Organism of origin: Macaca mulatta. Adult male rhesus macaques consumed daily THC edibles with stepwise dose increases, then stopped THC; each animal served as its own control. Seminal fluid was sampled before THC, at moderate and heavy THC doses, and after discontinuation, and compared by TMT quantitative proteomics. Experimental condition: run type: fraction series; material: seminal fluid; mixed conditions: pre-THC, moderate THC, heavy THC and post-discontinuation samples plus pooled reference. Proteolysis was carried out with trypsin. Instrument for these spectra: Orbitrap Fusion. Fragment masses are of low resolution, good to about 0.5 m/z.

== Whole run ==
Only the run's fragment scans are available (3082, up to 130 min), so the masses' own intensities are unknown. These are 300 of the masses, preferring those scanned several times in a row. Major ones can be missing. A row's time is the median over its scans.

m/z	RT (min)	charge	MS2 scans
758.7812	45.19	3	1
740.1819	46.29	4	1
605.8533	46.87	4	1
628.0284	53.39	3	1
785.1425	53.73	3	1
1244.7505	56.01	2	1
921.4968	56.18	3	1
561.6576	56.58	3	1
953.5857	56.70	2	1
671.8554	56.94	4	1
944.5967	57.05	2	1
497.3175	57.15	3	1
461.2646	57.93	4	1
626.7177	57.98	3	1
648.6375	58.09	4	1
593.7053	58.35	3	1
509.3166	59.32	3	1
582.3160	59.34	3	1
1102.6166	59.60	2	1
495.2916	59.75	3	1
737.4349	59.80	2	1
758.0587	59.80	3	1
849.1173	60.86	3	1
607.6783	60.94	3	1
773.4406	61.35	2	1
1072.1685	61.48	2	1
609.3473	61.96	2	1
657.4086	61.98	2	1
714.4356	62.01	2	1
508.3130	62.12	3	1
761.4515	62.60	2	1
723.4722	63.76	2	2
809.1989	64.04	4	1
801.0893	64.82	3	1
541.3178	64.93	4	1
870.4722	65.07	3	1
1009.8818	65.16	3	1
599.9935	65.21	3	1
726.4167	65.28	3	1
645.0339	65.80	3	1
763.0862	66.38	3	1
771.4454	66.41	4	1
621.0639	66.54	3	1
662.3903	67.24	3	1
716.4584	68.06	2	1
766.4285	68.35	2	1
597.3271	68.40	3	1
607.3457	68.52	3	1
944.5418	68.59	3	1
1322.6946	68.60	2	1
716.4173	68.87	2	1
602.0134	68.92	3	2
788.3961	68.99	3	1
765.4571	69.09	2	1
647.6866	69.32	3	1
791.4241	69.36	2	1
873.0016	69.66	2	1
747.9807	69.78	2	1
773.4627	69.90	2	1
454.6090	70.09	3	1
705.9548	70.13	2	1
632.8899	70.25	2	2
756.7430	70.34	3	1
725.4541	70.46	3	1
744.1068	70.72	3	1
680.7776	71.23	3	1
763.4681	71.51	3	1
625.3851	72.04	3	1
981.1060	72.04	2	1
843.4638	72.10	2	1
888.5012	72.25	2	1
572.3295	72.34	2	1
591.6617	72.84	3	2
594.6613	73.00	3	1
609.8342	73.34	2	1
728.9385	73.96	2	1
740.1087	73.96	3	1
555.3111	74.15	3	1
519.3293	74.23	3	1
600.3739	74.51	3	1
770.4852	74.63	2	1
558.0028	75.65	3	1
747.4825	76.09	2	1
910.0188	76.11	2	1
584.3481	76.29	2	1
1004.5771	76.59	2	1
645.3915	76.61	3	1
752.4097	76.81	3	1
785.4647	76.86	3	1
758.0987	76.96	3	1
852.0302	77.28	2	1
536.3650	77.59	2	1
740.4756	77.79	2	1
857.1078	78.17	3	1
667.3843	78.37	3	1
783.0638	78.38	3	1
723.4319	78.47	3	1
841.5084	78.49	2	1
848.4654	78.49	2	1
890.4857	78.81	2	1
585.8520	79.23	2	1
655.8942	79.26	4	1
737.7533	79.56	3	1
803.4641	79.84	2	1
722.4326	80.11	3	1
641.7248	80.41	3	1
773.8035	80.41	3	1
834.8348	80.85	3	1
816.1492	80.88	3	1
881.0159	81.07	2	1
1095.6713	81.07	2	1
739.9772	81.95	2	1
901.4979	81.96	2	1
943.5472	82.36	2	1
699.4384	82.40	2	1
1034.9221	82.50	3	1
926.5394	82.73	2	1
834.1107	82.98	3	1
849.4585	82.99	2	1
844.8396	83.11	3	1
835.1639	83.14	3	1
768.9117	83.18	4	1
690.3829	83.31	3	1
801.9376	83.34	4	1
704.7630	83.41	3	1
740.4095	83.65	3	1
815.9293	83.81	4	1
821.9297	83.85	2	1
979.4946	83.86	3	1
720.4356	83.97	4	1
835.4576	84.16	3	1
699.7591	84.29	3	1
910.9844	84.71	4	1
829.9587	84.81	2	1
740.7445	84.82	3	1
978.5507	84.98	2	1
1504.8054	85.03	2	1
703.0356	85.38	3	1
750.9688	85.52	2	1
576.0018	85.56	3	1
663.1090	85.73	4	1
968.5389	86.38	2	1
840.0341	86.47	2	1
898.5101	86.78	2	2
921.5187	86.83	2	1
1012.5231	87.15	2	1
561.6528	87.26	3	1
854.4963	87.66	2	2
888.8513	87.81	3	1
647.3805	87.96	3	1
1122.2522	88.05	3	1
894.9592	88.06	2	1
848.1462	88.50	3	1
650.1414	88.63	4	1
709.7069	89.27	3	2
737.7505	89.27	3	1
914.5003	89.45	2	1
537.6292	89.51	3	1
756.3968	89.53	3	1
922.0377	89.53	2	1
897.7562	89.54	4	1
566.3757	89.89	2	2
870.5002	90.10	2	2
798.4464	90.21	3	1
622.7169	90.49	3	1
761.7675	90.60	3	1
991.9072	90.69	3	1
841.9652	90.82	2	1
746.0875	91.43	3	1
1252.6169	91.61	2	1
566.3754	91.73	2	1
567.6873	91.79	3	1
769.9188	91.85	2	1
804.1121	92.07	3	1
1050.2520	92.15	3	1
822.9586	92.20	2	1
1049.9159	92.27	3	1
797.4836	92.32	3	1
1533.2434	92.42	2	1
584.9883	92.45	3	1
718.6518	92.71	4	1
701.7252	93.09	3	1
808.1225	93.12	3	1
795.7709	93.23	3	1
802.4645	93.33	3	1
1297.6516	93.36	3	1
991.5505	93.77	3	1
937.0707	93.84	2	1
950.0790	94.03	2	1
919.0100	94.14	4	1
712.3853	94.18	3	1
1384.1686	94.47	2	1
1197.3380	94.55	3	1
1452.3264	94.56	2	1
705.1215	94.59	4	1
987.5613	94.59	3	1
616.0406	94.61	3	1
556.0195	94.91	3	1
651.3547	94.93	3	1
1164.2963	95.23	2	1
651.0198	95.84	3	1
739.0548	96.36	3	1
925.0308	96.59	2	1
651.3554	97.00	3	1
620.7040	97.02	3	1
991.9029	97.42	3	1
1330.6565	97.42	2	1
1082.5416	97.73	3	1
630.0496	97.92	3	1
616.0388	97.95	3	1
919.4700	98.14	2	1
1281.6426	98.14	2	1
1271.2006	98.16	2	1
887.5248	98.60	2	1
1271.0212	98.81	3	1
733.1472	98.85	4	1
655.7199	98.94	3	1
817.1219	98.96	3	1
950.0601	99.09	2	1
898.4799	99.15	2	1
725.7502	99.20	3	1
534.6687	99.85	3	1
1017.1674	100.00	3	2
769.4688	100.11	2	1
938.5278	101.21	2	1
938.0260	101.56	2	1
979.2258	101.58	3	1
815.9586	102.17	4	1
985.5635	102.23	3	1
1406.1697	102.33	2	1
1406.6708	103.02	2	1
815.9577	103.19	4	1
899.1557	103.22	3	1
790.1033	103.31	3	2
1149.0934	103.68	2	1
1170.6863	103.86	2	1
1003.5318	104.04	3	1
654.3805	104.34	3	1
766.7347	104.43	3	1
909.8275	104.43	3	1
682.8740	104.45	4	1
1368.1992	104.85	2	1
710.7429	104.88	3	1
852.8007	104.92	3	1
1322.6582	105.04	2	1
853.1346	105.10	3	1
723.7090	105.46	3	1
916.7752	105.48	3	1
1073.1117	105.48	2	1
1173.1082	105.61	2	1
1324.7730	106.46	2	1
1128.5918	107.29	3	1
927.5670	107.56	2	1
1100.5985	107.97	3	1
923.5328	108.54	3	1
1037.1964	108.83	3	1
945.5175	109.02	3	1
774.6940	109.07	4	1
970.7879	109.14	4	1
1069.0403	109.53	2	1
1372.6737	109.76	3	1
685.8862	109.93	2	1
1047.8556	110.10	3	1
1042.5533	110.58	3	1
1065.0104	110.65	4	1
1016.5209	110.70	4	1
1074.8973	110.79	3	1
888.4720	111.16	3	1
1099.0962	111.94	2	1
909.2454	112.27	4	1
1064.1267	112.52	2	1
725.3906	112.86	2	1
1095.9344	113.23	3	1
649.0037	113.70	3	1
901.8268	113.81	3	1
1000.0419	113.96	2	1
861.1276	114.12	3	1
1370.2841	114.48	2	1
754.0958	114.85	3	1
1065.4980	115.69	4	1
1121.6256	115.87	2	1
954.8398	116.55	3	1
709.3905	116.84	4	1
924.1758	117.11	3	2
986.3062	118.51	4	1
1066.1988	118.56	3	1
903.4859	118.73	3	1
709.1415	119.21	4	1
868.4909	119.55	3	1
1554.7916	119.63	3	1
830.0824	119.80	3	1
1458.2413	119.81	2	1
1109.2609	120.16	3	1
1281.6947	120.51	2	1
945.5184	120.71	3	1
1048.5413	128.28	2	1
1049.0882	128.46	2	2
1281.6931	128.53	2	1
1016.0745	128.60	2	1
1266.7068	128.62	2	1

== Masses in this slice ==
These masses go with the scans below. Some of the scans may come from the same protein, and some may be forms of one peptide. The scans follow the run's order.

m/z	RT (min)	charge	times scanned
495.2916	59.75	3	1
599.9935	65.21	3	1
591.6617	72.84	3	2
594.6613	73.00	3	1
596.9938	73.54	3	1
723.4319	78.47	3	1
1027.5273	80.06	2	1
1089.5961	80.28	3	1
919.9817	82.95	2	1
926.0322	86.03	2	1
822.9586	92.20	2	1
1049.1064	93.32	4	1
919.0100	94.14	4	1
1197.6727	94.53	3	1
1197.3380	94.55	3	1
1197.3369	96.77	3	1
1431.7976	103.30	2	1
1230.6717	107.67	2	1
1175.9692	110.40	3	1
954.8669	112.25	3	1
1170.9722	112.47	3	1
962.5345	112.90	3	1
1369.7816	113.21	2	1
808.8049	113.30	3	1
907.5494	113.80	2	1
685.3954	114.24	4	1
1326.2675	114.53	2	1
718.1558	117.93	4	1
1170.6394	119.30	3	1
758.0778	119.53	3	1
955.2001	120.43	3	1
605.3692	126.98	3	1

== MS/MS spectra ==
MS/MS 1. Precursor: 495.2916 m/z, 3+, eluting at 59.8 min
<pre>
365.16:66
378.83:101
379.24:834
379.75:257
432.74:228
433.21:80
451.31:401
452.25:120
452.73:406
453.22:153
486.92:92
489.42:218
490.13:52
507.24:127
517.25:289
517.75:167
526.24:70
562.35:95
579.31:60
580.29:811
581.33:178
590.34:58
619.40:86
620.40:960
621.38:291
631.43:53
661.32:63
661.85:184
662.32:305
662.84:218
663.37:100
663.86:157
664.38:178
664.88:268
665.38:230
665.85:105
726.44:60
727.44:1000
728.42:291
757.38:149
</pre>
Labelled peaks: y1 at 451.31, y2 at 580.29, y3 at 727.44, y4(2+) at 432.74, b2 at 507.24, b3 at 620.40, b4 at 757.38, b4(2+) at 379.24, b5(2+) at 452.73, b6(2+) at 517.25, y2-18 at 562.35, y1 isotope at 452.25, y2 isotope at 581.33, b3 isotope at 621.38, y3 isotope at 728.42
ID: (tmtpro)-AMIHFEK(tmtpro), probability 0.99

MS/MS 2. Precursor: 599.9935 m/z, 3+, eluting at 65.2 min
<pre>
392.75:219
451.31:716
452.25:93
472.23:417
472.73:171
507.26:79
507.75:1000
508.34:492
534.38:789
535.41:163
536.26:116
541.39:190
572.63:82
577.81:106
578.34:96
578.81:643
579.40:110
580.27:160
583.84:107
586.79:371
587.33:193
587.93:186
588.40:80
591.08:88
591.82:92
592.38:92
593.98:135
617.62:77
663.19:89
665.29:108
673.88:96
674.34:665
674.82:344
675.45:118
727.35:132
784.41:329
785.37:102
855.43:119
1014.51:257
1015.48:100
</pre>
Labelled peaks: y1 at 451.31, y3 at 784.41, y3(2+) at 392.75, y4 at 855.43, b2 at 541.39, b3 at 727.35, b5(2+) at 472.23, b6 at 1014.51, b6(2+) at 507.75, b8(2+) at 674.34, b7-18(2+) at 591.82, b8-18(2+) at 665.29, p-18(3+) at 593.98, y1 isotope at 452.25, y3 isotope at 785.37, b6 isotope at 1015.48
ID: (tmtpro)-HVWTDAWM(ox)K(tmtpro), probability 0.98

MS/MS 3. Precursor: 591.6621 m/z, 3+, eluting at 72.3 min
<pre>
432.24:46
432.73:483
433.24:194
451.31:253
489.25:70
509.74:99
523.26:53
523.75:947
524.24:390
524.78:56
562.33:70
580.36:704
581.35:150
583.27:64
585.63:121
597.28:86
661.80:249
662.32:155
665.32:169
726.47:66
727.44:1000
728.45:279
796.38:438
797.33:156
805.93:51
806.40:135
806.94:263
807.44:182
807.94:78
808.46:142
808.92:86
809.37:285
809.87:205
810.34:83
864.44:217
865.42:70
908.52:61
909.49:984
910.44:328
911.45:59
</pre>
Against scan 1, this peptide measures about 289.11 Da heavier. Recurring here: that scan's y1, y2, y3 and y4(2+). Shifted by that mass, divided by the ion's charge: that scan's b2 to 796.38 (b5 here), b3 to 909.49 (b6 here), b4(2+) to 523.75 (b7(2+) here), b5(2+) to 597.28 (b8(2+) here), b6(2+) to 661.80 (b9(2+) here).
Labelled peaks: y1 at 451.31, y2 at 580.36, y3 at 727.44, y4 at 864.44, y4(2+) at 432.73, b4 at 665.32, b5 at 796.38, b6 at 909.49, b7(2+) at 523.75, b8(2+) at 597.28, b9(2+) at 661.80, y2-18 at 562.33, p-18(3+) at 585.63, y2 isotope at 581.35, y3 isotope at 728.45, b5 isotope at 797.33, y4 isotope at 865.42, b6 isotope at 910.44
ID: (tmtpro)-AMSAMIHFEK(tmtpro), probability 0.99

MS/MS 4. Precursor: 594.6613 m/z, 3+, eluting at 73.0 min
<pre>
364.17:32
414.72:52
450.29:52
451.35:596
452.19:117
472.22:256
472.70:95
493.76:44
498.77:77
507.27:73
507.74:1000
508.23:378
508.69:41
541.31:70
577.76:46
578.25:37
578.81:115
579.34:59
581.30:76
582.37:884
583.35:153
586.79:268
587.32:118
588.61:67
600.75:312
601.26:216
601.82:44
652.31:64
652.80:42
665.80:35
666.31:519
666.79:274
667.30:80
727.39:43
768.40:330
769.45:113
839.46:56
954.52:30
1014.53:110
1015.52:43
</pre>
Against scan 2, this peptide measures about 16.00 Da lighter. Recurring here: scan 2's b2, b3, b5(2+), b6, b6(2+) and y1. Shifted by that mass, divided by the ion's charge: that scan's b8(2+) to 666.31, y3 to 768.40, y4 to 839.46.
Labelled peaks: y1 at 451.35, y2 at 582.37, y3 at 768.40, y4 at 839.46, y5 at 954.52, b2 at 541.31, b3 at 727.39, b3(2+) at 364.17, b4(2+) at 414.72, b5(2+) at 472.22, b6 at 1014.53, b6(2+) at 507.74, b7(2+) at 600.75, b8(2+) at 666.31, b6-18(2+) at 498.77, y1 isotope at 452.19, y2 isotope at 583.35, y3 isotope at 769.45, b6 isotope at 1015.52
ID: (tmtpro)-HVWTDAWMK(tmtpro), probability 0.99

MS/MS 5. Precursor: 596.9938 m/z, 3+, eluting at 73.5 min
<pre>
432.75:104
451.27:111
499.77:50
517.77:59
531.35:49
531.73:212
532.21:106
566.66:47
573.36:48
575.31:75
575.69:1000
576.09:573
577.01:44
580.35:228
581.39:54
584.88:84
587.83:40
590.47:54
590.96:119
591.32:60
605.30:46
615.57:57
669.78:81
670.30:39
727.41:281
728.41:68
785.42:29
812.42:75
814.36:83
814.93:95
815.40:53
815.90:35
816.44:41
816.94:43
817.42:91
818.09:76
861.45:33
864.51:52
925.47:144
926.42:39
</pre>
Against scan 3, this peptide measures about 16.00 Da heavier. Shared peaks include that scan's y1, y2, y3, y4 and y4(2+). Shifted by that mass, divided by the ion's charge: that scan's b5 to 812.42, b6 to 925.47, b7(2+) to 531.73, b8(2+) to 605.30, b9(2+) to 669.78.
Labelled peaks: y1 at 451.27, y2 at 580.35, y3 at 727.41, y4 at 864.51, y4(2+) at 432.75, y7(2+) at 590.47, b5 at 812.42, b6 at 925.47, b7(2+) at 531.73, b8(2+) at 605.30, b9(2+) at 669.78, y2 isotope at 581.39, y3 isotope at 728.41, b6 isotope at 926.42
ID: (tmtpro)-AM(ox)SAMIHFEK(tmtpro), probability 0.80; (tmtpro)-AMSAM(ox)IHFEK(tmtpro), probability 0.20

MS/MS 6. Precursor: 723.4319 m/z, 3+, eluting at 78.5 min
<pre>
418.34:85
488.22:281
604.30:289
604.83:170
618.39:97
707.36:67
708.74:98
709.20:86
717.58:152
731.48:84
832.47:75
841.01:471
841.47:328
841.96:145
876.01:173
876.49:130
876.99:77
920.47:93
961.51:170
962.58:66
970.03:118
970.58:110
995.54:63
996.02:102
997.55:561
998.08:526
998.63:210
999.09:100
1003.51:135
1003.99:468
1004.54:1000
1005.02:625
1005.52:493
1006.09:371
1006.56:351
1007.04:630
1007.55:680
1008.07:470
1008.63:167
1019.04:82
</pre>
Labelled peaks: y4 at 488.22, y5 at 920.47, y8(2+) at 604.30, y13(2+) at 876.01, b1 at 418.34, b3 at 618.39, b4 at 731.48, b6 at 961.51, b10(2+) at 841.01, b13(2+) at 997.55, p-18(3+) at 717.58, b6 isotope at 962.58
ID: (tmtpro)-ISLLTESSLK(tmtpro)PTDR, probability 0.99

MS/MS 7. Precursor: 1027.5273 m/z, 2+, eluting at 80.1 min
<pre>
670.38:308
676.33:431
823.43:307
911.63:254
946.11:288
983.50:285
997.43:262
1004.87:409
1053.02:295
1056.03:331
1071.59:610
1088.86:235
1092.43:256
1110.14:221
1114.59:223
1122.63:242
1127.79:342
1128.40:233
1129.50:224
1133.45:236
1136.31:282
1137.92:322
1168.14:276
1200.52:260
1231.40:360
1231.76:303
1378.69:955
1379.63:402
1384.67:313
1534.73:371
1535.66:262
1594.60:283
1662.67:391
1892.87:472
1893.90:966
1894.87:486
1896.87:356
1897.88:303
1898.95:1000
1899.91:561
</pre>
Labelled peaks: y6 at 670.38, y9 at 911.63, y10 at 1071.59, y11 at 1231.40, y12 at 1378.69, y14 at 1534.73, y15 at 1662.67, b4 at 676.33, b5 at 823.43, b6 at 983.50, b8 at 1200.52, b10 at 1384.67, b12 at 1594.60, y12 isotope at 1379.63, y14 isotope at 1535.66
ID: (tmtpro)-SQGVFC(cam)C(cam)GPSPLTAIR, probability 0.99

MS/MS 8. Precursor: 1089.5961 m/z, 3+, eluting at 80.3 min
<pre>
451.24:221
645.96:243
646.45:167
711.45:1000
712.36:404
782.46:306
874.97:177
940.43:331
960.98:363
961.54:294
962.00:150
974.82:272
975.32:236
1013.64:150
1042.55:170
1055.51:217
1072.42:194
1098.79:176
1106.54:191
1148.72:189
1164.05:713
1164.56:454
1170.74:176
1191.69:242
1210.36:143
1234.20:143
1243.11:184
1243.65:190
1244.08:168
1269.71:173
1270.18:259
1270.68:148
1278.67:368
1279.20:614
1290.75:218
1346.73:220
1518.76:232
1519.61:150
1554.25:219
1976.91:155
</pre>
Labelled peaks: y1 at 451.24, y3 at 711.45, y4 at 782.46, y6 at 940.43, y7 at 1055.51, y9 at 1346.73, y11 at 1518.76, y15 at 1976.91, b6 at 1191.69, b7 at 1290.75, b7(2+) at 645.96, b11(2+) at 874.97, b14(2+) at 1042.55, b15(2+) at 1106.54, b16(2+) at 1164.05, b18(2+) at 1243.65, b19(2+) at 1278.67, b18-18(2+) at 1234.20, b19-18(2+) at 1269.71, b4-18 or b13(2+) at 961.54, y3 isotope at 712.36, y11 isotope at 1519.61
ID: (tmtpro)-K(tmtpro)GQGVLVGNWTGDYQDGTAPYK(tmtpro), probability 0.90

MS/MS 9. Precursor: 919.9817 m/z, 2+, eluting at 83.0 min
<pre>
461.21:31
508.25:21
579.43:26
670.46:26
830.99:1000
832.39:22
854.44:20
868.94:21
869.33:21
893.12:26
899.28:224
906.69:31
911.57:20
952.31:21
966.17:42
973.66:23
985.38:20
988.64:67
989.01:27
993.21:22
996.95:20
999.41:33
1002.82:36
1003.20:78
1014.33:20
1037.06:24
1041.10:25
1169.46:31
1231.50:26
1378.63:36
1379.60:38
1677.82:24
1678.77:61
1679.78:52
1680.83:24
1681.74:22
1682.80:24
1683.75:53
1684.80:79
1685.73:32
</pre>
Compared with scan 7, the neutral mass is about 215.09 Da lighter. Shared peaks include that scan's y6, y11 and y12. Moved by the same mass: that scan's b4 to 461.21 (b2 here), b8 to 985.38 (b6 here), b10 to 1169.46 (b8 here), b12 to 1379.60 (b10 here).
Labelled peaks: y6 at 670.46, y8 at 854.44, y11 at 1231.50, y12 at 1378.63, b2 at 461.21, b6 at 985.38, b8 at 1169.46, b10 at 1379.60
ID: (tmtpro)-GVFC(cam)C(cam)GPSPLTAIR, probability 0.85

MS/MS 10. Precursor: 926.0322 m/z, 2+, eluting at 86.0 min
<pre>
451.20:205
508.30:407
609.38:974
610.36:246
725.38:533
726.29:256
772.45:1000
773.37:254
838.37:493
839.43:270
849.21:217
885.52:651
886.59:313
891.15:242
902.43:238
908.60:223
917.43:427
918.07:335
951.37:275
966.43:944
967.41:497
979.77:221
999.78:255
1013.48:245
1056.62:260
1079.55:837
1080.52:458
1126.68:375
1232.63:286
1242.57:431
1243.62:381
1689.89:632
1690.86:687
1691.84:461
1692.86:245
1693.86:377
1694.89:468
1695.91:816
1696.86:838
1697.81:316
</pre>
Labelled peaks: y1 at 451.20, y2 at 508.30, y3 at 609.38, y4 at 772.45, y5 at 885.52, y6 at 1013.48, y7 at 1126.68, b4 at 725.38, b5 at 838.37, b6 at 966.43, b7 at 1079.55, b8 at 1242.57, p-18(2+) at 917.43, y3 isotope at 610.36, b4 isotope at 726.29, y4 isotope at 773.37, b5 isotope at 839.43, y5 isotope at 886.59, b6 isotope at 967.41, b7 isotope at 1080.52, b8 isotope at 1243.62
ID: (tmtpro)-GSFELQLYTGK(tmtpro), probability 0.99

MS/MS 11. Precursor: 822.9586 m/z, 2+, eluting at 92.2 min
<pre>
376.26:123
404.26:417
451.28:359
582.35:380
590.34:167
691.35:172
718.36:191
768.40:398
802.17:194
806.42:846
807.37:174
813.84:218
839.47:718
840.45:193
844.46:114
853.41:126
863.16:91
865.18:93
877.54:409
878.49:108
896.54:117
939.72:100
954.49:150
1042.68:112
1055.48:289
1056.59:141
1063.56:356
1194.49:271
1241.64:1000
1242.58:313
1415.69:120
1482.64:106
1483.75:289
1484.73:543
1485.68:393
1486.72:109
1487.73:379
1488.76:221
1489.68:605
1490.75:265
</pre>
Against scan 4, the neutral mass is about 137.06 Da lighter. Recurring here: that scan's y1, y2, y3, y4 and y5. Shifted by that mass: that scan's b2 to 404.26 (b1 here), b3 to 590.34 (b2 here), b6 to 877.54 (b5 here).
Labelled peaks: y1 at 451.28, y2 at 582.35, y3 at 768.40, y4 at 839.47, y5 at 954.49, y6 at 1055.48, y7 at 1241.64, b1 at 404.26, b2 at 590.34, b3 at 691.35, b4 at 806.42, b5 at 877.54, b6 at 1063.56, b7 at 1194.49, a1 at 376.26, p-18(2+) at 813.84, b4 isotope at 807.37, y4 isotope at 840.45, b5 isotope at 878.49, y6 isotope at 1056.59, y7 isotope at 1242.58
ID: (tmtpro)-VWTDAWMK(tmtpro), probability 0.99

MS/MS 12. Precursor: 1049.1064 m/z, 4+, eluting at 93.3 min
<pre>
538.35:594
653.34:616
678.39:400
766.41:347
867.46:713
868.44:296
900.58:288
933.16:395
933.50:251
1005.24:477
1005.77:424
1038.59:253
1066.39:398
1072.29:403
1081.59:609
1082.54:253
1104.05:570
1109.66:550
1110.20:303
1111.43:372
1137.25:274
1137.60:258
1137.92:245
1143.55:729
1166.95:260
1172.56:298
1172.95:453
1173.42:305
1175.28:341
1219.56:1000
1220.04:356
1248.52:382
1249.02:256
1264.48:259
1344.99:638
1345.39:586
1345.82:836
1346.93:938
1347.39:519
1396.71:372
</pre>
Labelled peaks: y2 at 538.35, y3 at 653.34, y4 at 766.41, y5 at 867.46, y7 at 1081.59, y10 at 1396.71, b11(2+) at 1072.29, b17(3+) at 933.16, y22(3+) or b19(3+) at 1005.24, b23-18(3+) or b23-17(3+) at 1137.25, y5 isotope at 868.44, y7 isotope at 1082.54
ID: (tmtpro)-VAK(tmtpro)LC(cam)DLNK(tmtpro)TSQIQGQVSEVTLTLDSK(tmtpro) at M+1, probability 0.80

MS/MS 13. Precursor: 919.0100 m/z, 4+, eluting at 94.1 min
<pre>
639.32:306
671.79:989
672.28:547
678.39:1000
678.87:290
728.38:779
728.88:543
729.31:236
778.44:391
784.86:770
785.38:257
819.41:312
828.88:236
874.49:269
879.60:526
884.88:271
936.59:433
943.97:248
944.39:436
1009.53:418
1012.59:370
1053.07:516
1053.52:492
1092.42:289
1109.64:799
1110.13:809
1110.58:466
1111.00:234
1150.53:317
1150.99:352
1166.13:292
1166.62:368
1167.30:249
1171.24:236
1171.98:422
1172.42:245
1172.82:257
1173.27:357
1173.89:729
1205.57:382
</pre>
Labelled peaks: y3 at 639.32, y12(2+) at 944.39, y14(2+) at 1053.07, y15(2+) at 1110.13, y16(2+) at 1166.62, b7 at 1092.42, b8 at 1205.57, b9(2+) at 671.79, b10(2+) at 728.38, b11(2+) at 785.38, b13-18(2+) at 884.88, b12(2+) or y10(2+) at 828.88
ID: (tmtpro)-MVNGQEELHIISMETTSIGK(tmtpro)NISTK(tmtpro), probability 0.99

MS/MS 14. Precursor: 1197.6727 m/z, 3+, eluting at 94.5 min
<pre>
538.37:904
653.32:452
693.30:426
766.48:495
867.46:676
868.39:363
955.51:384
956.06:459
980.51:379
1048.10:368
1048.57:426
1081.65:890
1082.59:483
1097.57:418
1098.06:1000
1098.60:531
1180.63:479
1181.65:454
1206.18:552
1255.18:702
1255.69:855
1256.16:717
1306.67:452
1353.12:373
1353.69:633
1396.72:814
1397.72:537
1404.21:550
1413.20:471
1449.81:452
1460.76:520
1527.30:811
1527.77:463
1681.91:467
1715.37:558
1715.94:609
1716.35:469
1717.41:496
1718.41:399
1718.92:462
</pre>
Labelled peaks: y2 at 538.37, y3 at 653.32, y4 at 766.48, y5 at 867.46, y6 at 980.51, y7 at 1081.65, y8 at 1180.63, y10 at 1396.72, y21(2+) at 1449.81, b3 at 693.30, b11(2+) at 955.51, b13(2+) at 1048.57, b14(2+) at 1098.06, b17(2+) at 1255.18, b20(2+) at 1413.20, b22(2+) at 1527.30, y5 isotope at 868.39, y7 isotope at 1082.59, y10 isotope at 1397.72
ID: (tmtpro)-LC(cam)DLNK(tmtpro)TSQIQGQVSEVTLTLDSK(tmtpro) at M+1, probability 0.25; (tmtpro)-LC(cam)DLNK(tmtpro)TSQIQGQ(deam)VSEVTLTLDSK(tmtpro), probability 0.20; (tmtpro)-LC(cam)DLN(deam)K(tmtpro)TSQIQGQVSEVTLTLDSK(tmtpro), probability 0.15; (tmtpro)-LC(cam)DLNK(tmtpro)TSQ(deam)IQGQVSEVTLTLDSK(tmtpro), probability 0.15

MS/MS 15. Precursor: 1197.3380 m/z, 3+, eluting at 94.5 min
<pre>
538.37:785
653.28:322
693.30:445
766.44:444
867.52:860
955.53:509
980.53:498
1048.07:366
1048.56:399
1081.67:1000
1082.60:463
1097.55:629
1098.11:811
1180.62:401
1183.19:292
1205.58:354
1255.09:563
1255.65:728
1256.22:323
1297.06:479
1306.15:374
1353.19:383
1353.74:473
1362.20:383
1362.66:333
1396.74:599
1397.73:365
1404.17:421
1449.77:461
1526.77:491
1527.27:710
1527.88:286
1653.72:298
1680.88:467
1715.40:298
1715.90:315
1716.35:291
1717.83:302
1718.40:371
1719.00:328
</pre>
Labelled peaks: y2 at 538.37, y3 at 653.28, y4 at 766.44, y5 at 867.52, y6 at 980.53, y7 at 1081.67, y8 at 1180.62, y10 at 1396.74, y13 at 1680.88, y21(2+) at 1449.77, b3 at 693.30, b11(2+) at 955.53, b13(2+) at 1048.56, b14(2+) at 1097.55, b16(2+) at 1205.58, b17(2+) at 1255.65, b18(2+) at 1306.15, b19(2+) at 1362.20, b22(2+) at 1527.27, y7 isotope at 1082.60, y10 isotope at 1397.73
ID: (tmtpro)-LC(cam)DLNK(tmtpro)TSQIQGQVSEVTLTLDSK(tmtpro), probability 0.99

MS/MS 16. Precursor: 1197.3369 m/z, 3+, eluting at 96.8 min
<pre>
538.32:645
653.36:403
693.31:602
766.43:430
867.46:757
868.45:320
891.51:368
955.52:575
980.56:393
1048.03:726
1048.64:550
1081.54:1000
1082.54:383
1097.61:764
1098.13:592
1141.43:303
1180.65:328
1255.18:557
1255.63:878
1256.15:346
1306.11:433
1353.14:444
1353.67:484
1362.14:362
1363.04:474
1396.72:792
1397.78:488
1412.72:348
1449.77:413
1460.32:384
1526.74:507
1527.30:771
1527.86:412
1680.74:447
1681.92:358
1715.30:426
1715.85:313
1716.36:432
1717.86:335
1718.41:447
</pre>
The same precursor as scan 15, but 2 min later. The peaks in common include that scan's y3, y4, y5, y6, y7, y8, y10 and y21(2+).
Labelled peaks: y2 at 538.32, y3 at 653.36, y4 at 766.43, y5 at 867.46, y6 at 980.56, y7 at 1081.54, y8 at 1180.65, y10 at 1396.72, y21(2+) at 1449.77, b3 at 693.31, b10(2+) at 891.51, b11(2+) at 955.52, b13(2+) at 1048.03, b14(2+) at 1097.61, b15(2+) at 1141.43, b17(2+) at 1255.63, b18(2+) at 1306.11, b19(2+) at 1362.14, b20(2+) at 1412.72, b22(2+) at 1527.30, y5 isotope at 868.45, y7 isotope at 1082.54, y10 isotope at 1397.78
ID: (tmtpro)-LC(cam)DLNK(tmtpro)TSQIQGQVSEVTLTLDSK(tmtpro), probability 0.99

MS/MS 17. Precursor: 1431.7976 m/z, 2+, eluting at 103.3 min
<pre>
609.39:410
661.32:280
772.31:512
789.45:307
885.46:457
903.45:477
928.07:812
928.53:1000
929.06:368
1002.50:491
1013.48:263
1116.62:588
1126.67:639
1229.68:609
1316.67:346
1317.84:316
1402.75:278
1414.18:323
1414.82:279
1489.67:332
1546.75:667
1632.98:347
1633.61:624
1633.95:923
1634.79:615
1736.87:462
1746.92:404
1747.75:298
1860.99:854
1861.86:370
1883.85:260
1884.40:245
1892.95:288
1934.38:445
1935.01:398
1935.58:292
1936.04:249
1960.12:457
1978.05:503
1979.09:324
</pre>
Against scan 10, the neutral mass is about 1011.53 Da heavier. Shared peaks include scan 10's y3, y4, y5, y6 and y7. Shifted by that mass: scan 10's b4 to 1736.87 (b14 here), b6 to 1978.05 (b16 here).
Labelled peaks: y3 at 609.39, y4 at 772.31, y5 at 885.46, y6 at 1013.48, y7 at 1126.67, y9 at 1402.75, y10 at 1489.67, y11 at 1546.75, y12 at 1633.95, y13 at 1746.92, y14 at 1860.99, y15 at 1960.12, b4 at 661.32, b5 at 789.45, b6 at 903.45, b7 at 1002.50, b8 at 1116.62, b9 at 1229.68, b10 at 1316.67, b14 at 1736.87, b16 at 1978.05, b10 isotope at 1317.84, y12 isotope at 1634.79, y13 isotope at 1747.75, y14 isotope at 1861.86, b16 isotope at 1979.09
ID: (tmtpro)-TAALQNVNISGSFELQLYTGK(tmtpro), probability 0.99

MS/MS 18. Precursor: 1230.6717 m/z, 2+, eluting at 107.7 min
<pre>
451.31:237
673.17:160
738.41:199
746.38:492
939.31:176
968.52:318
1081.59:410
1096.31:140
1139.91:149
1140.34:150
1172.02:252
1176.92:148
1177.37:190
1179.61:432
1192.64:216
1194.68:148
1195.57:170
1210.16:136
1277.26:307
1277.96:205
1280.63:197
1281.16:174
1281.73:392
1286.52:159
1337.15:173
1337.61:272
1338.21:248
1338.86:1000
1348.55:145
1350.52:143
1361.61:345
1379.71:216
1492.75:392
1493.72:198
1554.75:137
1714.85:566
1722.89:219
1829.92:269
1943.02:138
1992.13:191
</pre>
Labelled peaks: y1 at 451.31, y4 at 738.41, y6 at 968.52, y7 at 1081.59, y8 at 1194.68, y9 at 1281.73, y11 at 1554.75, y12 at 1714.85, y13 at 1829.92, y14 at 1943.02, b4 at 746.38, b7 at 1179.61, b9 at 1379.71, b10 at 1492.75, b12 at 1722.89, b9-18 at 1361.61, b15-18 at 1992.13, b10 isotope at 1493.72
ID: (tmtpro)-NVLDC(cam)C(cam)ISLLTESSLK(tmtpro), probability 0.99

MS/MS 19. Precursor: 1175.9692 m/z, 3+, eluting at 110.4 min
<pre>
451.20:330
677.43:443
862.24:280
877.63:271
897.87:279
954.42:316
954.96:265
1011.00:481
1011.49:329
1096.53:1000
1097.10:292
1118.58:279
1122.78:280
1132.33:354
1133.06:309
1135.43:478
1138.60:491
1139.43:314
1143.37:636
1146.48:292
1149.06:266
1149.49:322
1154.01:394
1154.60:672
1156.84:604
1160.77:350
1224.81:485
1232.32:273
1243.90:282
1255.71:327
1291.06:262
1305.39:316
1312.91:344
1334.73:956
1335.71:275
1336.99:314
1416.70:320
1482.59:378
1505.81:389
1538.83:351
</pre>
Labelled peaks: y1 at 451.20, y3 at 677.43, y5 at 877.63, y7 at 1138.60, y9 at 1334.73, y11 at 1505.81, y21(2+) at 1291.06, y23(2+) at 1416.70, b12(2+) at 862.24, b13(2+) at 897.87, b14(2+) at 954.42, b15(2+) at 1011.00, b17(2+) at 1096.53, y7 isotope at 1139.43, y9 isotope at 1335.71
ID: (tmtpro)-ENFLHM(ox)SVQSDDALLGNPVNFTVILK(tmtpro), probability 0.90

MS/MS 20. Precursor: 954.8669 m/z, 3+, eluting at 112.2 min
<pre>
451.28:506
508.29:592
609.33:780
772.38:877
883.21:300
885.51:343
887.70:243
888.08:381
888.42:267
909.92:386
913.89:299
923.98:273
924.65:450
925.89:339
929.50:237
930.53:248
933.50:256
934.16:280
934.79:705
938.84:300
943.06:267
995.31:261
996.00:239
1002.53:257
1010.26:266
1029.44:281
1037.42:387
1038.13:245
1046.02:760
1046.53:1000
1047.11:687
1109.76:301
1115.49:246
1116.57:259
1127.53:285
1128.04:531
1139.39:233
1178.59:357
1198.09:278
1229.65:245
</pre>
The same neutral mass as scan 17, at another charge, but 9 min later. The peaks in common include that scan's b7, b8, b9, y3, y4 and y5.
Labelled peaks: y1 at 451.28, y2 at 508.29, y3 at 609.33, y4 at 772.38, y5 at 885.51, y16(2+) at 1037.42, b7 at 1002.53, b8 at 1116.57, b9 at 1229.65, b17(2+) at 1046.53, b18(2+) at 1128.04, b19(2+) at 1178.59
ID: (tmtpro)-TAALQNVNISGSFELQLYTGK(tmtpro), probability 0.90

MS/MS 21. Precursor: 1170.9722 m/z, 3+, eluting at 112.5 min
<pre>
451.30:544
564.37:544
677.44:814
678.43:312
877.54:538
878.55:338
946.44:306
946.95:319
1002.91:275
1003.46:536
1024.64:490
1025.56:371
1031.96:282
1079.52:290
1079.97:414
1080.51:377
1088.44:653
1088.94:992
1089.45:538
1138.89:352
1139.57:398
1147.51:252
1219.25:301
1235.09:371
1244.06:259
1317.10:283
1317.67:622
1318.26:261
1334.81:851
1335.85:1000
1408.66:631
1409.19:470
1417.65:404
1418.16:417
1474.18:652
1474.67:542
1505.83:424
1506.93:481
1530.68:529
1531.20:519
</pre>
Against scan 19, the neutral mass is about 14.99 Da lighter. Recurring here: that scan's y1, y3, y5, y9 and y11. Moved by the same mass, divided by the ion's charge: scan 19's b14(2+) to 946.95, b15(2+) to 1003.46, b17(2+) to 1088.94.
Labelled peaks: y1 at 451.30, y2 at 564.37, y3 at 677.44, y5 at 877.54, y6 at 1024.64, y9 at 1334.81, y11 at 1505.83, b5 at 946.44, b14(2+) at 946.95, b15(2+) at 1003.46, b16(2+) at 1031.96, b17(2+) at 1088.94, b20(2+) at 1244.06, b21(2+) at 1317.67, b23(2+) at 1418.16, b24(2+) at 1474.18, b25(2+) at 1530.68, b7-17 at 1147.51, y23(2+) or b23-18(2+) at 1408.66, y3 isotope at 678.43, y5 isotope at 878.55, y6 isotope at 1025.56, y11 isotope at 1506.93
ID: (tmtpro)-EN(deam)FLHMSVQSDDALLGNPVNFTVILK(tmtpro), probability 0.65; (tmtpro)-ENFLHMSVQ(deam)SDDALLGNPVNFTVILK(tmtpro), probability 0.05

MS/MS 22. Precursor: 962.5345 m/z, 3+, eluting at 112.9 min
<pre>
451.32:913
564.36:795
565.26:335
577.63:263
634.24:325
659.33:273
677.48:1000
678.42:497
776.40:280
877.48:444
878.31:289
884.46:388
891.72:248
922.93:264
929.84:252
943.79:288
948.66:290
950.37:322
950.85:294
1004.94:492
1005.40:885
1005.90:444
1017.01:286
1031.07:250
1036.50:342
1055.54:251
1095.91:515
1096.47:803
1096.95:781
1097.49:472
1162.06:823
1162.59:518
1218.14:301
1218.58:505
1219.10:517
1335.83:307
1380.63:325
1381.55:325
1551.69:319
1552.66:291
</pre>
Compared with scan 19, the neutral mass is about 640.30 Da lighter. Shared peaks include that scan's y1, y3 and y5. Moved by the same mass, divided by the ion's charge: scan 19's b13(2+) to 577.63 (b8(2+) here).
Labelled peaks: y1 at 451.32, y2 at 564.36, y3 at 677.48, y5 at 877.48, y16(2+) at 1017.01, b8(2+) at 577.63, b10 at 1380.63, b12 at 1551.69, b16(2+) at 1005.40, b17(2+) at 1055.54, b19(2+) at 1162.06, b20(2+) at 1218.58, y3-18 at 659.33, b6-18 at 950.37, b12(2+) or y4 at 776.40, b15-18(2+) or b15-17(2+) at 922.93, y15-18(2+) or y15-17(2+) at 950.85, y2 isotope at 565.26, y3 isotope at 678.42, y5 isotope at 878.31, b10 isotope at 1381.55, b12 isotope at 1552.66
ID: (tmtpro)-M(ox)SVQSDDALLGNPVNFTVILK(tmtpro), probability 0.90

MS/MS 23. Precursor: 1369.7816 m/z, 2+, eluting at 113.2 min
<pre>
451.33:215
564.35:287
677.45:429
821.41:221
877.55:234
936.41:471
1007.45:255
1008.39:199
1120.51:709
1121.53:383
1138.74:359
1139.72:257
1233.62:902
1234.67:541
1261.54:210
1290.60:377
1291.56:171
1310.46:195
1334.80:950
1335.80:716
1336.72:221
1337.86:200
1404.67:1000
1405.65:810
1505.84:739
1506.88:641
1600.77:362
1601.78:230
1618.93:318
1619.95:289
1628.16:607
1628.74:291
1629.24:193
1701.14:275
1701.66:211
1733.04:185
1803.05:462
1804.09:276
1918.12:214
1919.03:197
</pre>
Against scan 22, this peptide measures about 147.03 Da lighter. Recurring here: that scan's y1, y2, y3 and y5. Shifted by that mass: that scan's b10 to 1233.62 (b9 here), b12 to 1404.67 (b11 here).
Labelled peaks: y1 at 451.33, y2 at 564.35, y3 at 677.45, y5 at 877.55, y7 at 1138.74, y9 at 1334.80, y11 at 1505.84, y12 at 1618.93, y14 at 1803.05, y15 at 1918.12, b5 at 821.41, b6 at 936.41, b7 at 1007.45, b8 at 1120.51, b9 at 1233.62, b10 at 1290.60, b11 at 1404.67, b13 at 1600.77, b7 isotope at 1008.39, b8 isotope at 1121.53, y7 isotope at 1139.72, b9 isotope at 1234.67, b10 isotope at 1291.56, y9 isotope at 1335.80, b11 isotope at 1405.65, y11 isotope at 1506.88, b13 isotope at 1601.78, y12 isotope at 1619.95, y14 isotope at 1804.09, y15 isotope at 1919.03
ID: (tmtpro)-SVQSDDALLGNPVNFTVILK(tmtpro), probability 0.99

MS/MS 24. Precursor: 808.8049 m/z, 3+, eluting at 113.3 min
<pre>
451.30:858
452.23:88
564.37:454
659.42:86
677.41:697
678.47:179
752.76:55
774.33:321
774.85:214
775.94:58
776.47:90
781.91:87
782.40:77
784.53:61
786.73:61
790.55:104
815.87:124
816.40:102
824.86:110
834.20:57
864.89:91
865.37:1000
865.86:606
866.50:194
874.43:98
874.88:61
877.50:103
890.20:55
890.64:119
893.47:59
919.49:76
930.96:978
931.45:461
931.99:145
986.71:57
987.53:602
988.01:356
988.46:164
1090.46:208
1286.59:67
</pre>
Against scan 23, the neutral mass is about 314.16 Da lighter. Recurring here: scan 23's y1, y2, y3 and y5. Shifted by that mass: scan 23's b9 to 919.49 (b6 here), b11 to 1090.46 (b8 here), b13 to 1286.59 (b10 here).
Labelled peaks: y1 at 451.30, y2 at 564.37, y3 at 677.41, y4 at 776.47, y5 at 877.50, b6 at 919.49, b8 at 1090.46, b10 at 1286.59, b12(2+) at 774.33, b13(2+) at 824.86, b14(2+) at 874.43, b15(2+) at 930.96, b16(2+) at 987.53, b13-18(2+) at 815.87, b14-18(2+) at 865.37, y1 isotope at 452.23, y3 isotope at 678.47
ID: (tmtpro)-SDDALLGNPVNFTVILK(tmtpro), probability 0.99

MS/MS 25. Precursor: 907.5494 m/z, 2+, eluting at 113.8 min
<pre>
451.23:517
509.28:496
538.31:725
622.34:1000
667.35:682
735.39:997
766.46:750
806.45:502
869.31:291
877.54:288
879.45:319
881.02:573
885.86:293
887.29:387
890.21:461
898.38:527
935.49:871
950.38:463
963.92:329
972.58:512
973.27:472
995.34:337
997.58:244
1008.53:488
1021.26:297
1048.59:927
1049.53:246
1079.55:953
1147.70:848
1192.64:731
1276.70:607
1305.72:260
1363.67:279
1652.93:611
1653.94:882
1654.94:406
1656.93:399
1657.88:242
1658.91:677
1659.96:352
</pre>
Labelled peaks: y1 at 451.23, y2 at 538.31, y3 at 667.35, y4 at 766.46, y5 at 879.45, y6 at 1008.53, y7 at 1079.55, y8 at 1192.64, y9 at 1305.72, b2 at 509.28, b3 at 622.34, b4 at 735.39, b5 at 806.45, b6 at 935.49, b7 at 1048.59, b8 at 1147.70, b9 at 1276.70, b10 at 1363.67, p-18(2+) at 898.38, b7 isotope at 1049.53
ID: (tmtpro)-GFIIAEIVESK(tmtpro), probability 0.99

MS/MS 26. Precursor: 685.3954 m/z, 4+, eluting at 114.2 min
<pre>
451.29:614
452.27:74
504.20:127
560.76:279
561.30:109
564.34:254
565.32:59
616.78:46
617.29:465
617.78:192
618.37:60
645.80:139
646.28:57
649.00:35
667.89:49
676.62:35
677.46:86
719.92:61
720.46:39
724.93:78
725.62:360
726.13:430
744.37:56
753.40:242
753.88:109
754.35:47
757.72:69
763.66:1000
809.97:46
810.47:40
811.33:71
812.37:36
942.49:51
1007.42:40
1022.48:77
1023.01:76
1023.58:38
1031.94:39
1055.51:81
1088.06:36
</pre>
Same neutral mass as scan 23, at another charge. The peaks in common include that scan's b7, y1, y2 and y3.
Labelled peaks: y1 at 451.29, y2 at 564.34, y3 at 677.46, y9(2+) at 667.89, y10(2+) at 724.93, y11(2+) at 753.40, y12(2+) at 809.97, b7 at 1007.42, b9(2+) at 617.29, b10(2+) at 645.80, b18(2+) at 1088.06, y1 isotope at 452.27, y2 isotope at 565.32
ID: (tmtpro)-SVQSDDALLGNPVNFTVILK(tmtpro), probability 0.90

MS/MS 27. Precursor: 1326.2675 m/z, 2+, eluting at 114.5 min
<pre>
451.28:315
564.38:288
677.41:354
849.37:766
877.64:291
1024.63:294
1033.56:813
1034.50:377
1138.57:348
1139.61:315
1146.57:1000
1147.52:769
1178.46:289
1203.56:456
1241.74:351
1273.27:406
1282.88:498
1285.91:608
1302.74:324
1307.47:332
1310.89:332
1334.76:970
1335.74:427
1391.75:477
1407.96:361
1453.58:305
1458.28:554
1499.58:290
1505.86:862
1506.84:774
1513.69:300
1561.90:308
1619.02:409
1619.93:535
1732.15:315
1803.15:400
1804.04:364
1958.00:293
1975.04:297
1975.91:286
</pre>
Against scan 23, the neutral mass is about 87.03 Da lighter. Recurring here: that scan's y2, y3, y5, y7, y9, y11, y12 and y14. Shifted by that mass: that scan's b6 to 849.37 (b5 here), b8 to 1033.56 (b7 here), b9 to 1146.57 (b8 here), b10 to 1203.56 (b9 here), b13 to 1513.69 (b12 here).
Labelled peaks: y1 at 451.28, y2 at 564.38, y3 at 677.41, y5 at 877.64, y6 at 1024.63, y7 at 1138.57, y9 at 1334.76, y11 at 1505.86, y12 at 1619.02, y13 at 1732.15, y14 at 1803.15, b5 at 849.37, b7 at 1033.56, b8 at 1146.57, b9 at 1203.56, b12 at 1513.69, b16 at 1975.04, b16-17 at 1958.00, b7 isotope at 1034.50, y7 isotope at 1139.61, b8 isotope at 1147.52, y9 isotope at 1335.74, y11 isotope at 1506.84, y14 isotope at 1804.04, b16 isotope at 1975.91
ID: (tmtpro)-VQSDDALLGNPVNFTVILK(tmtpro), probability 0.99

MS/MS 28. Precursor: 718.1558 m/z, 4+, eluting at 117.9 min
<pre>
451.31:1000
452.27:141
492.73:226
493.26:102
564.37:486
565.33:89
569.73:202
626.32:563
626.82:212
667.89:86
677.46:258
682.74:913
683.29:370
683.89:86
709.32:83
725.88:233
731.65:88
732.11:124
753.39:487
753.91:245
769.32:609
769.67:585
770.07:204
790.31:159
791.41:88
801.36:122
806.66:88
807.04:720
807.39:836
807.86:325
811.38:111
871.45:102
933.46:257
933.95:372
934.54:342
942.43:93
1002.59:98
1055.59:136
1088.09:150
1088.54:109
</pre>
Against scan 22, the neutral mass is about 15.99 Da lighter. Recurring here: that scan's y1, y2 and y3.
Labelled peaks: y1 at 451.31, y2 at 564.37, y3 at 677.46, y9(2+) at 667.89, y11(2+) at 753.39, b10(2+) at 682.74, b6-18 at 934.54, b18-18(2+) at 1088.09, y1 isotope at 452.27, y2 isotope at 565.33
ID: (tmtpro)-MSVQSDDALLGNPVNFTVILK(tmtpro), probability 0.90

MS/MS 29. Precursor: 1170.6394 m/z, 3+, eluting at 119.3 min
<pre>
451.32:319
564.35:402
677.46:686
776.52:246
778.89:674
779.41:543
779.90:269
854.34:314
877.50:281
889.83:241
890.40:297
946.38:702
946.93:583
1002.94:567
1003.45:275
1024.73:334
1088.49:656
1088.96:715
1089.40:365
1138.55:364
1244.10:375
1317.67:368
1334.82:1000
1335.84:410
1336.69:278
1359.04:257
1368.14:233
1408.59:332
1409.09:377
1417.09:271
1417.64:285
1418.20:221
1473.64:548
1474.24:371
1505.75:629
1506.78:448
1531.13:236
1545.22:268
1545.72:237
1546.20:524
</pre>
Against scan 19, the neutral mass is about 15.99 Da lighter. Recurring here: scan 19's y1, y3, y5, y7, y9 and y11. Moved by the same mass, divided by the ion's charge: that scan's b12(2+) to 854.34, b14(2+) to 946.38, b15(2+) to 1002.94, b17(2+) to 1088.96, y23(2+) to 1408.59.
Labelled peaks: y1 at 451.32, y2 at 564.35, y3 at 677.46, y4 at 776.52, y5 at 877.50, y6 at 1024.73, y7 at 1138.55, y9 at 1334.82, y11 at 1505.75, y23(2+) at 1408.59, b12(2+) at 854.34, b13(2+) at 890.40, b14(2+) at 946.38, b15(2+) at 1002.94, b17(2+) at 1088.96, b20(2+) at 1244.10, b22(2+) at 1368.14, b23(2+) at 1417.64, b24(2+) at 1473.64, b22-18(2+) or b22-17(2+) at 1359.04, y9 isotope at 1335.84, y11 isotope at 1506.78
ID: (tmtpro)-ENFLHMSVQSDDALLGNPVNFTVILK(tmtpro), probability 0.99

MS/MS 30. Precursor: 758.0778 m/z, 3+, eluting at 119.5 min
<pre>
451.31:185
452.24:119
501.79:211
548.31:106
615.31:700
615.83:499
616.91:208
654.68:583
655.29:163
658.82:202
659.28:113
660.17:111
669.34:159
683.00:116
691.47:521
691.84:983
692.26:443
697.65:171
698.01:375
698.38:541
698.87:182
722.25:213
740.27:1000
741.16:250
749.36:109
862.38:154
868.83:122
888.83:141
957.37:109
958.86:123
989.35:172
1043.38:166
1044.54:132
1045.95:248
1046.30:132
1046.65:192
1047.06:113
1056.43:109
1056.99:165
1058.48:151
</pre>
Labelled peaks: y9 at 1043.38, b3 at 548.31, b9(2+) at 615.31, b10(2+) at 658.82, b14(2+) at 868.83, b17(2+) at 1045.95, y9 isotope at 1044.54
ID: (tmtpro)-TAALQNVNISGSFELQLY, probability 0.60

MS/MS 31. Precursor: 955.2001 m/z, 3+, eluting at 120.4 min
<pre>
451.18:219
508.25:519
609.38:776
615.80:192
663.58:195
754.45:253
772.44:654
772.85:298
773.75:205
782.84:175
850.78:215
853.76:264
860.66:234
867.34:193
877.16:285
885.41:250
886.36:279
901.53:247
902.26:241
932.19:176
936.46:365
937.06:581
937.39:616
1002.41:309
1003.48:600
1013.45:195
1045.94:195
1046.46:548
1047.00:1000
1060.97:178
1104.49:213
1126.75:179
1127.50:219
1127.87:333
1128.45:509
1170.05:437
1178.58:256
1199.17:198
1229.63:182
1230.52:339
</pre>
Labelled peaks: y1 at 451.18, y2 at 508.25, y3 at 609.38, y4 at 772.44, y5 at 885.41, y6 at 1013.45, y7 at 1126.75, y20(2+) at 1229.63, b7 at 1003.48, b9 at 1230.52, b17(2+) at 1047.00, b18(2+) at 1128.45, b19(2+) at 1178.58, y4-18 at 754.45, b6-18 at 886.36, b14-18(2+) at 860.66
ID: (tmtpro)-TAALQN(deam)VNISGSFELQLYTGK(tmtpro), probability 0.40; (tmtpro)-TAALQNVN(deam)ISGSFELQLYTGK(tmtpro), probability 0.20; (tmtpro)-TAALQ(deam)NVNISGSFELQLYTGK(tmtpro), probability 0.20; (tmtpro)-TAALQNVNISGSFELQLYTGK(tmtpro) at M+1, probability 0.15

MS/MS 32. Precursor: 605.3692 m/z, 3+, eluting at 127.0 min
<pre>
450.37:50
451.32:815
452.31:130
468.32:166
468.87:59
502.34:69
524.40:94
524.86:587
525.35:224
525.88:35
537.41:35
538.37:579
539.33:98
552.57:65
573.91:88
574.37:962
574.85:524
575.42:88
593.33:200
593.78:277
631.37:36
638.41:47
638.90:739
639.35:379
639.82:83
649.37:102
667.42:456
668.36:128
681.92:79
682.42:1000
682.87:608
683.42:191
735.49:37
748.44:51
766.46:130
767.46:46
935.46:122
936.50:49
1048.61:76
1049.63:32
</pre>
Same neutral mass as scan 25, at another charge, but 13 min later. The peaks in common include that scan's b4, b6, b7, y1, y2, y3 and y4.
Labelled peaks: y1 at 451.32, y2 at 538.37, y3 at 667.42, y4 at 766.46, b4 at 735.49, b6 at 935.46, b6(2+) at 468.32, b7 at 1048.61, b7(2+) at 524.86, b8(2+) at 574.37, b9(2+) at 638.90, b10(2+) at 682.42, y3-18 at 649.37, y4-18 at 748.44, y1 isotope at 452.31, y2 isotope at 539.33, y3 isotope at 668.36, y4 isotope at 767.46, b6 isotope at 936.50, b7 isotope at 1049.63
ID: (tmtpro)-GFIIAEIVESK(tmtpro), probability 0.99

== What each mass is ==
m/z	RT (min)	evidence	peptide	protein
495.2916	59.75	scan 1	(tmtpro)-AMIHFEK(tmtpro)	TGM4
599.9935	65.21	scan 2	(tmtpro)-HVWTDAWM(ox)K(tmtpro)	TGM4
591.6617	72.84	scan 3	(tmtpro)-AMSAMIHFEK(tmtpro)	TGM4
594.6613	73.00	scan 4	(tmtpro)-HVWTDAWMK(tmtpro)	TGM4
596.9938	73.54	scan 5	(tmtpro)-AM(ox)SAMIHFEK(tmtpro) (site uncertain)	TGM4
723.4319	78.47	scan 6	(tmtpro)-ISLLTESSLK(tmtpro)PTDR	TGM4
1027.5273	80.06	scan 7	(tmtpro)-SQGVFC(cam)C(cam)GPSPLTAIR	TGM4
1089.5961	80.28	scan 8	(tmtpro)-K(tmtpro)GQGVLVGNWTGDYQDGTAPYK(tmtpro)	TGM4
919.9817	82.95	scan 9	(tmtpro)-GVFC(cam)C(cam)GPSPLTAIR	TGM4
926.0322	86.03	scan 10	(tmtpro)-GSFELQLYTGK(tmtpro)	TGM4
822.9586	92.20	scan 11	(tmtpro)-VWTDAWMK(tmtpro)	TGM4
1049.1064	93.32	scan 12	(tmtpro)-VAK(tmtpro)LC(cam)DLNK(tmtpro)TSQIQGQVSEVTLTLDSK(tmtpro) at M+1 (uncertain)	TGM4, if the peptide is right
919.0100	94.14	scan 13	(tmtpro)-MVNGQEELHIISMETTSIGK(tmtpro)NISTK(tmtpro)	TGM4
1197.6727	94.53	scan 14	(tmtpro)-LC(cam)DLNK(tmtpro)TSQIQGQVSEVTLTLDSK(tmtpro) at M+1 (only a guess)	TGM4, if the peptide is right
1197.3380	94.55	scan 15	(tmtpro)-LC(cam)DLNK(tmtpro)TSQIQGQVSEVTLTLDSK(tmtpro)	TGM4
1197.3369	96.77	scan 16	(tmtpro)-LC(cam)DLNK(tmtpro)TSQIQGQVSEVTLTLDSK(tmtpro)	TGM4
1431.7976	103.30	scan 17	(tmtpro)-TAALQNVNISGSFELQLYTGK(tmtpro)	TGM4
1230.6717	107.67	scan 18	(tmtpro)-NVLDC(cam)C(cam)ISLLTESSLK(tmtpro)	TGM4
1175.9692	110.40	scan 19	(tmtpro)-ENFLHM(ox)SVQSDDALLGNPVNFTVILK(tmtpro)	TGM4
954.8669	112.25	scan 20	(tmtpro)-TAALQNVNISGSFELQLYTGK(tmtpro)	TGM4
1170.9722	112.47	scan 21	(tmtpro)-EN(deam)FLHMSVQSDDALLGNPVNFTVILK(tmtpro) (uncertain)	TGM4, if the peptide is right
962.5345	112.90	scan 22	(tmtpro)-M(ox)SVQSDDALLGNPVNFTVILK(tmtpro)	TGM4
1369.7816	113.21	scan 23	(tmtpro)-SVQSDDALLGNPVNFTVILK(tmtpro)	TGM4
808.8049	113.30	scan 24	(tmtpro)-SDDALLGNPVNFTVILK(tmtpro)	TGM4
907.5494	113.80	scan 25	(tmtpro)-GFIIAEIVESK(tmtpro)	TGM4
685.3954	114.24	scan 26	(tmtpro)-SVQSDDALLGNPVNFTVILK(tmtpro)	TGM4
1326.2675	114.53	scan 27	(tmtpro)-VQSDDALLGNPVNFTVILK(tmtpro)	TGM4
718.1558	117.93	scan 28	(tmtpro)-MSVQSDDALLGNPVNFTVILK(tmtpro)	TGM4
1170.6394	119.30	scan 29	(tmtpro)-ENFLHMSVQSDDALLGNPVNFTVILK(tmtpro)	TGM4
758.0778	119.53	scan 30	(tmtpro)-TAALQNVNISGSFELQLY (uncertain)	TGM4, if the peptide is right
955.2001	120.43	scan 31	(tmtpro)-TAALQN(deam)VNISGSFELQLYTGK(tmtpro) (modification uncertain)	TGM4
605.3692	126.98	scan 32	(tmtpro)-GFIIAEIVESK(tmtpro)	TGM4

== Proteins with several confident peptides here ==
- Scans 1, 2, 3, 4, 5, 6, 7, 8, 9, 10, 11, 13, 15, 16, 17, 18, 19, 20, 22, 23, 24, 25, 26, 27, 28, 29, 31 and 32: 19 peptides of Protein-glutamine gamma-glutamyltransferase 4 (TGM4, A0A5F8AHV0). These scans cover residues 187-206, 215-245, 327-335, 357-372, 400-424, 470-495, 498-518, 523-546 and 563-573 of its 684 residues. Scans 12, 14, 21 and 30 may belong here too.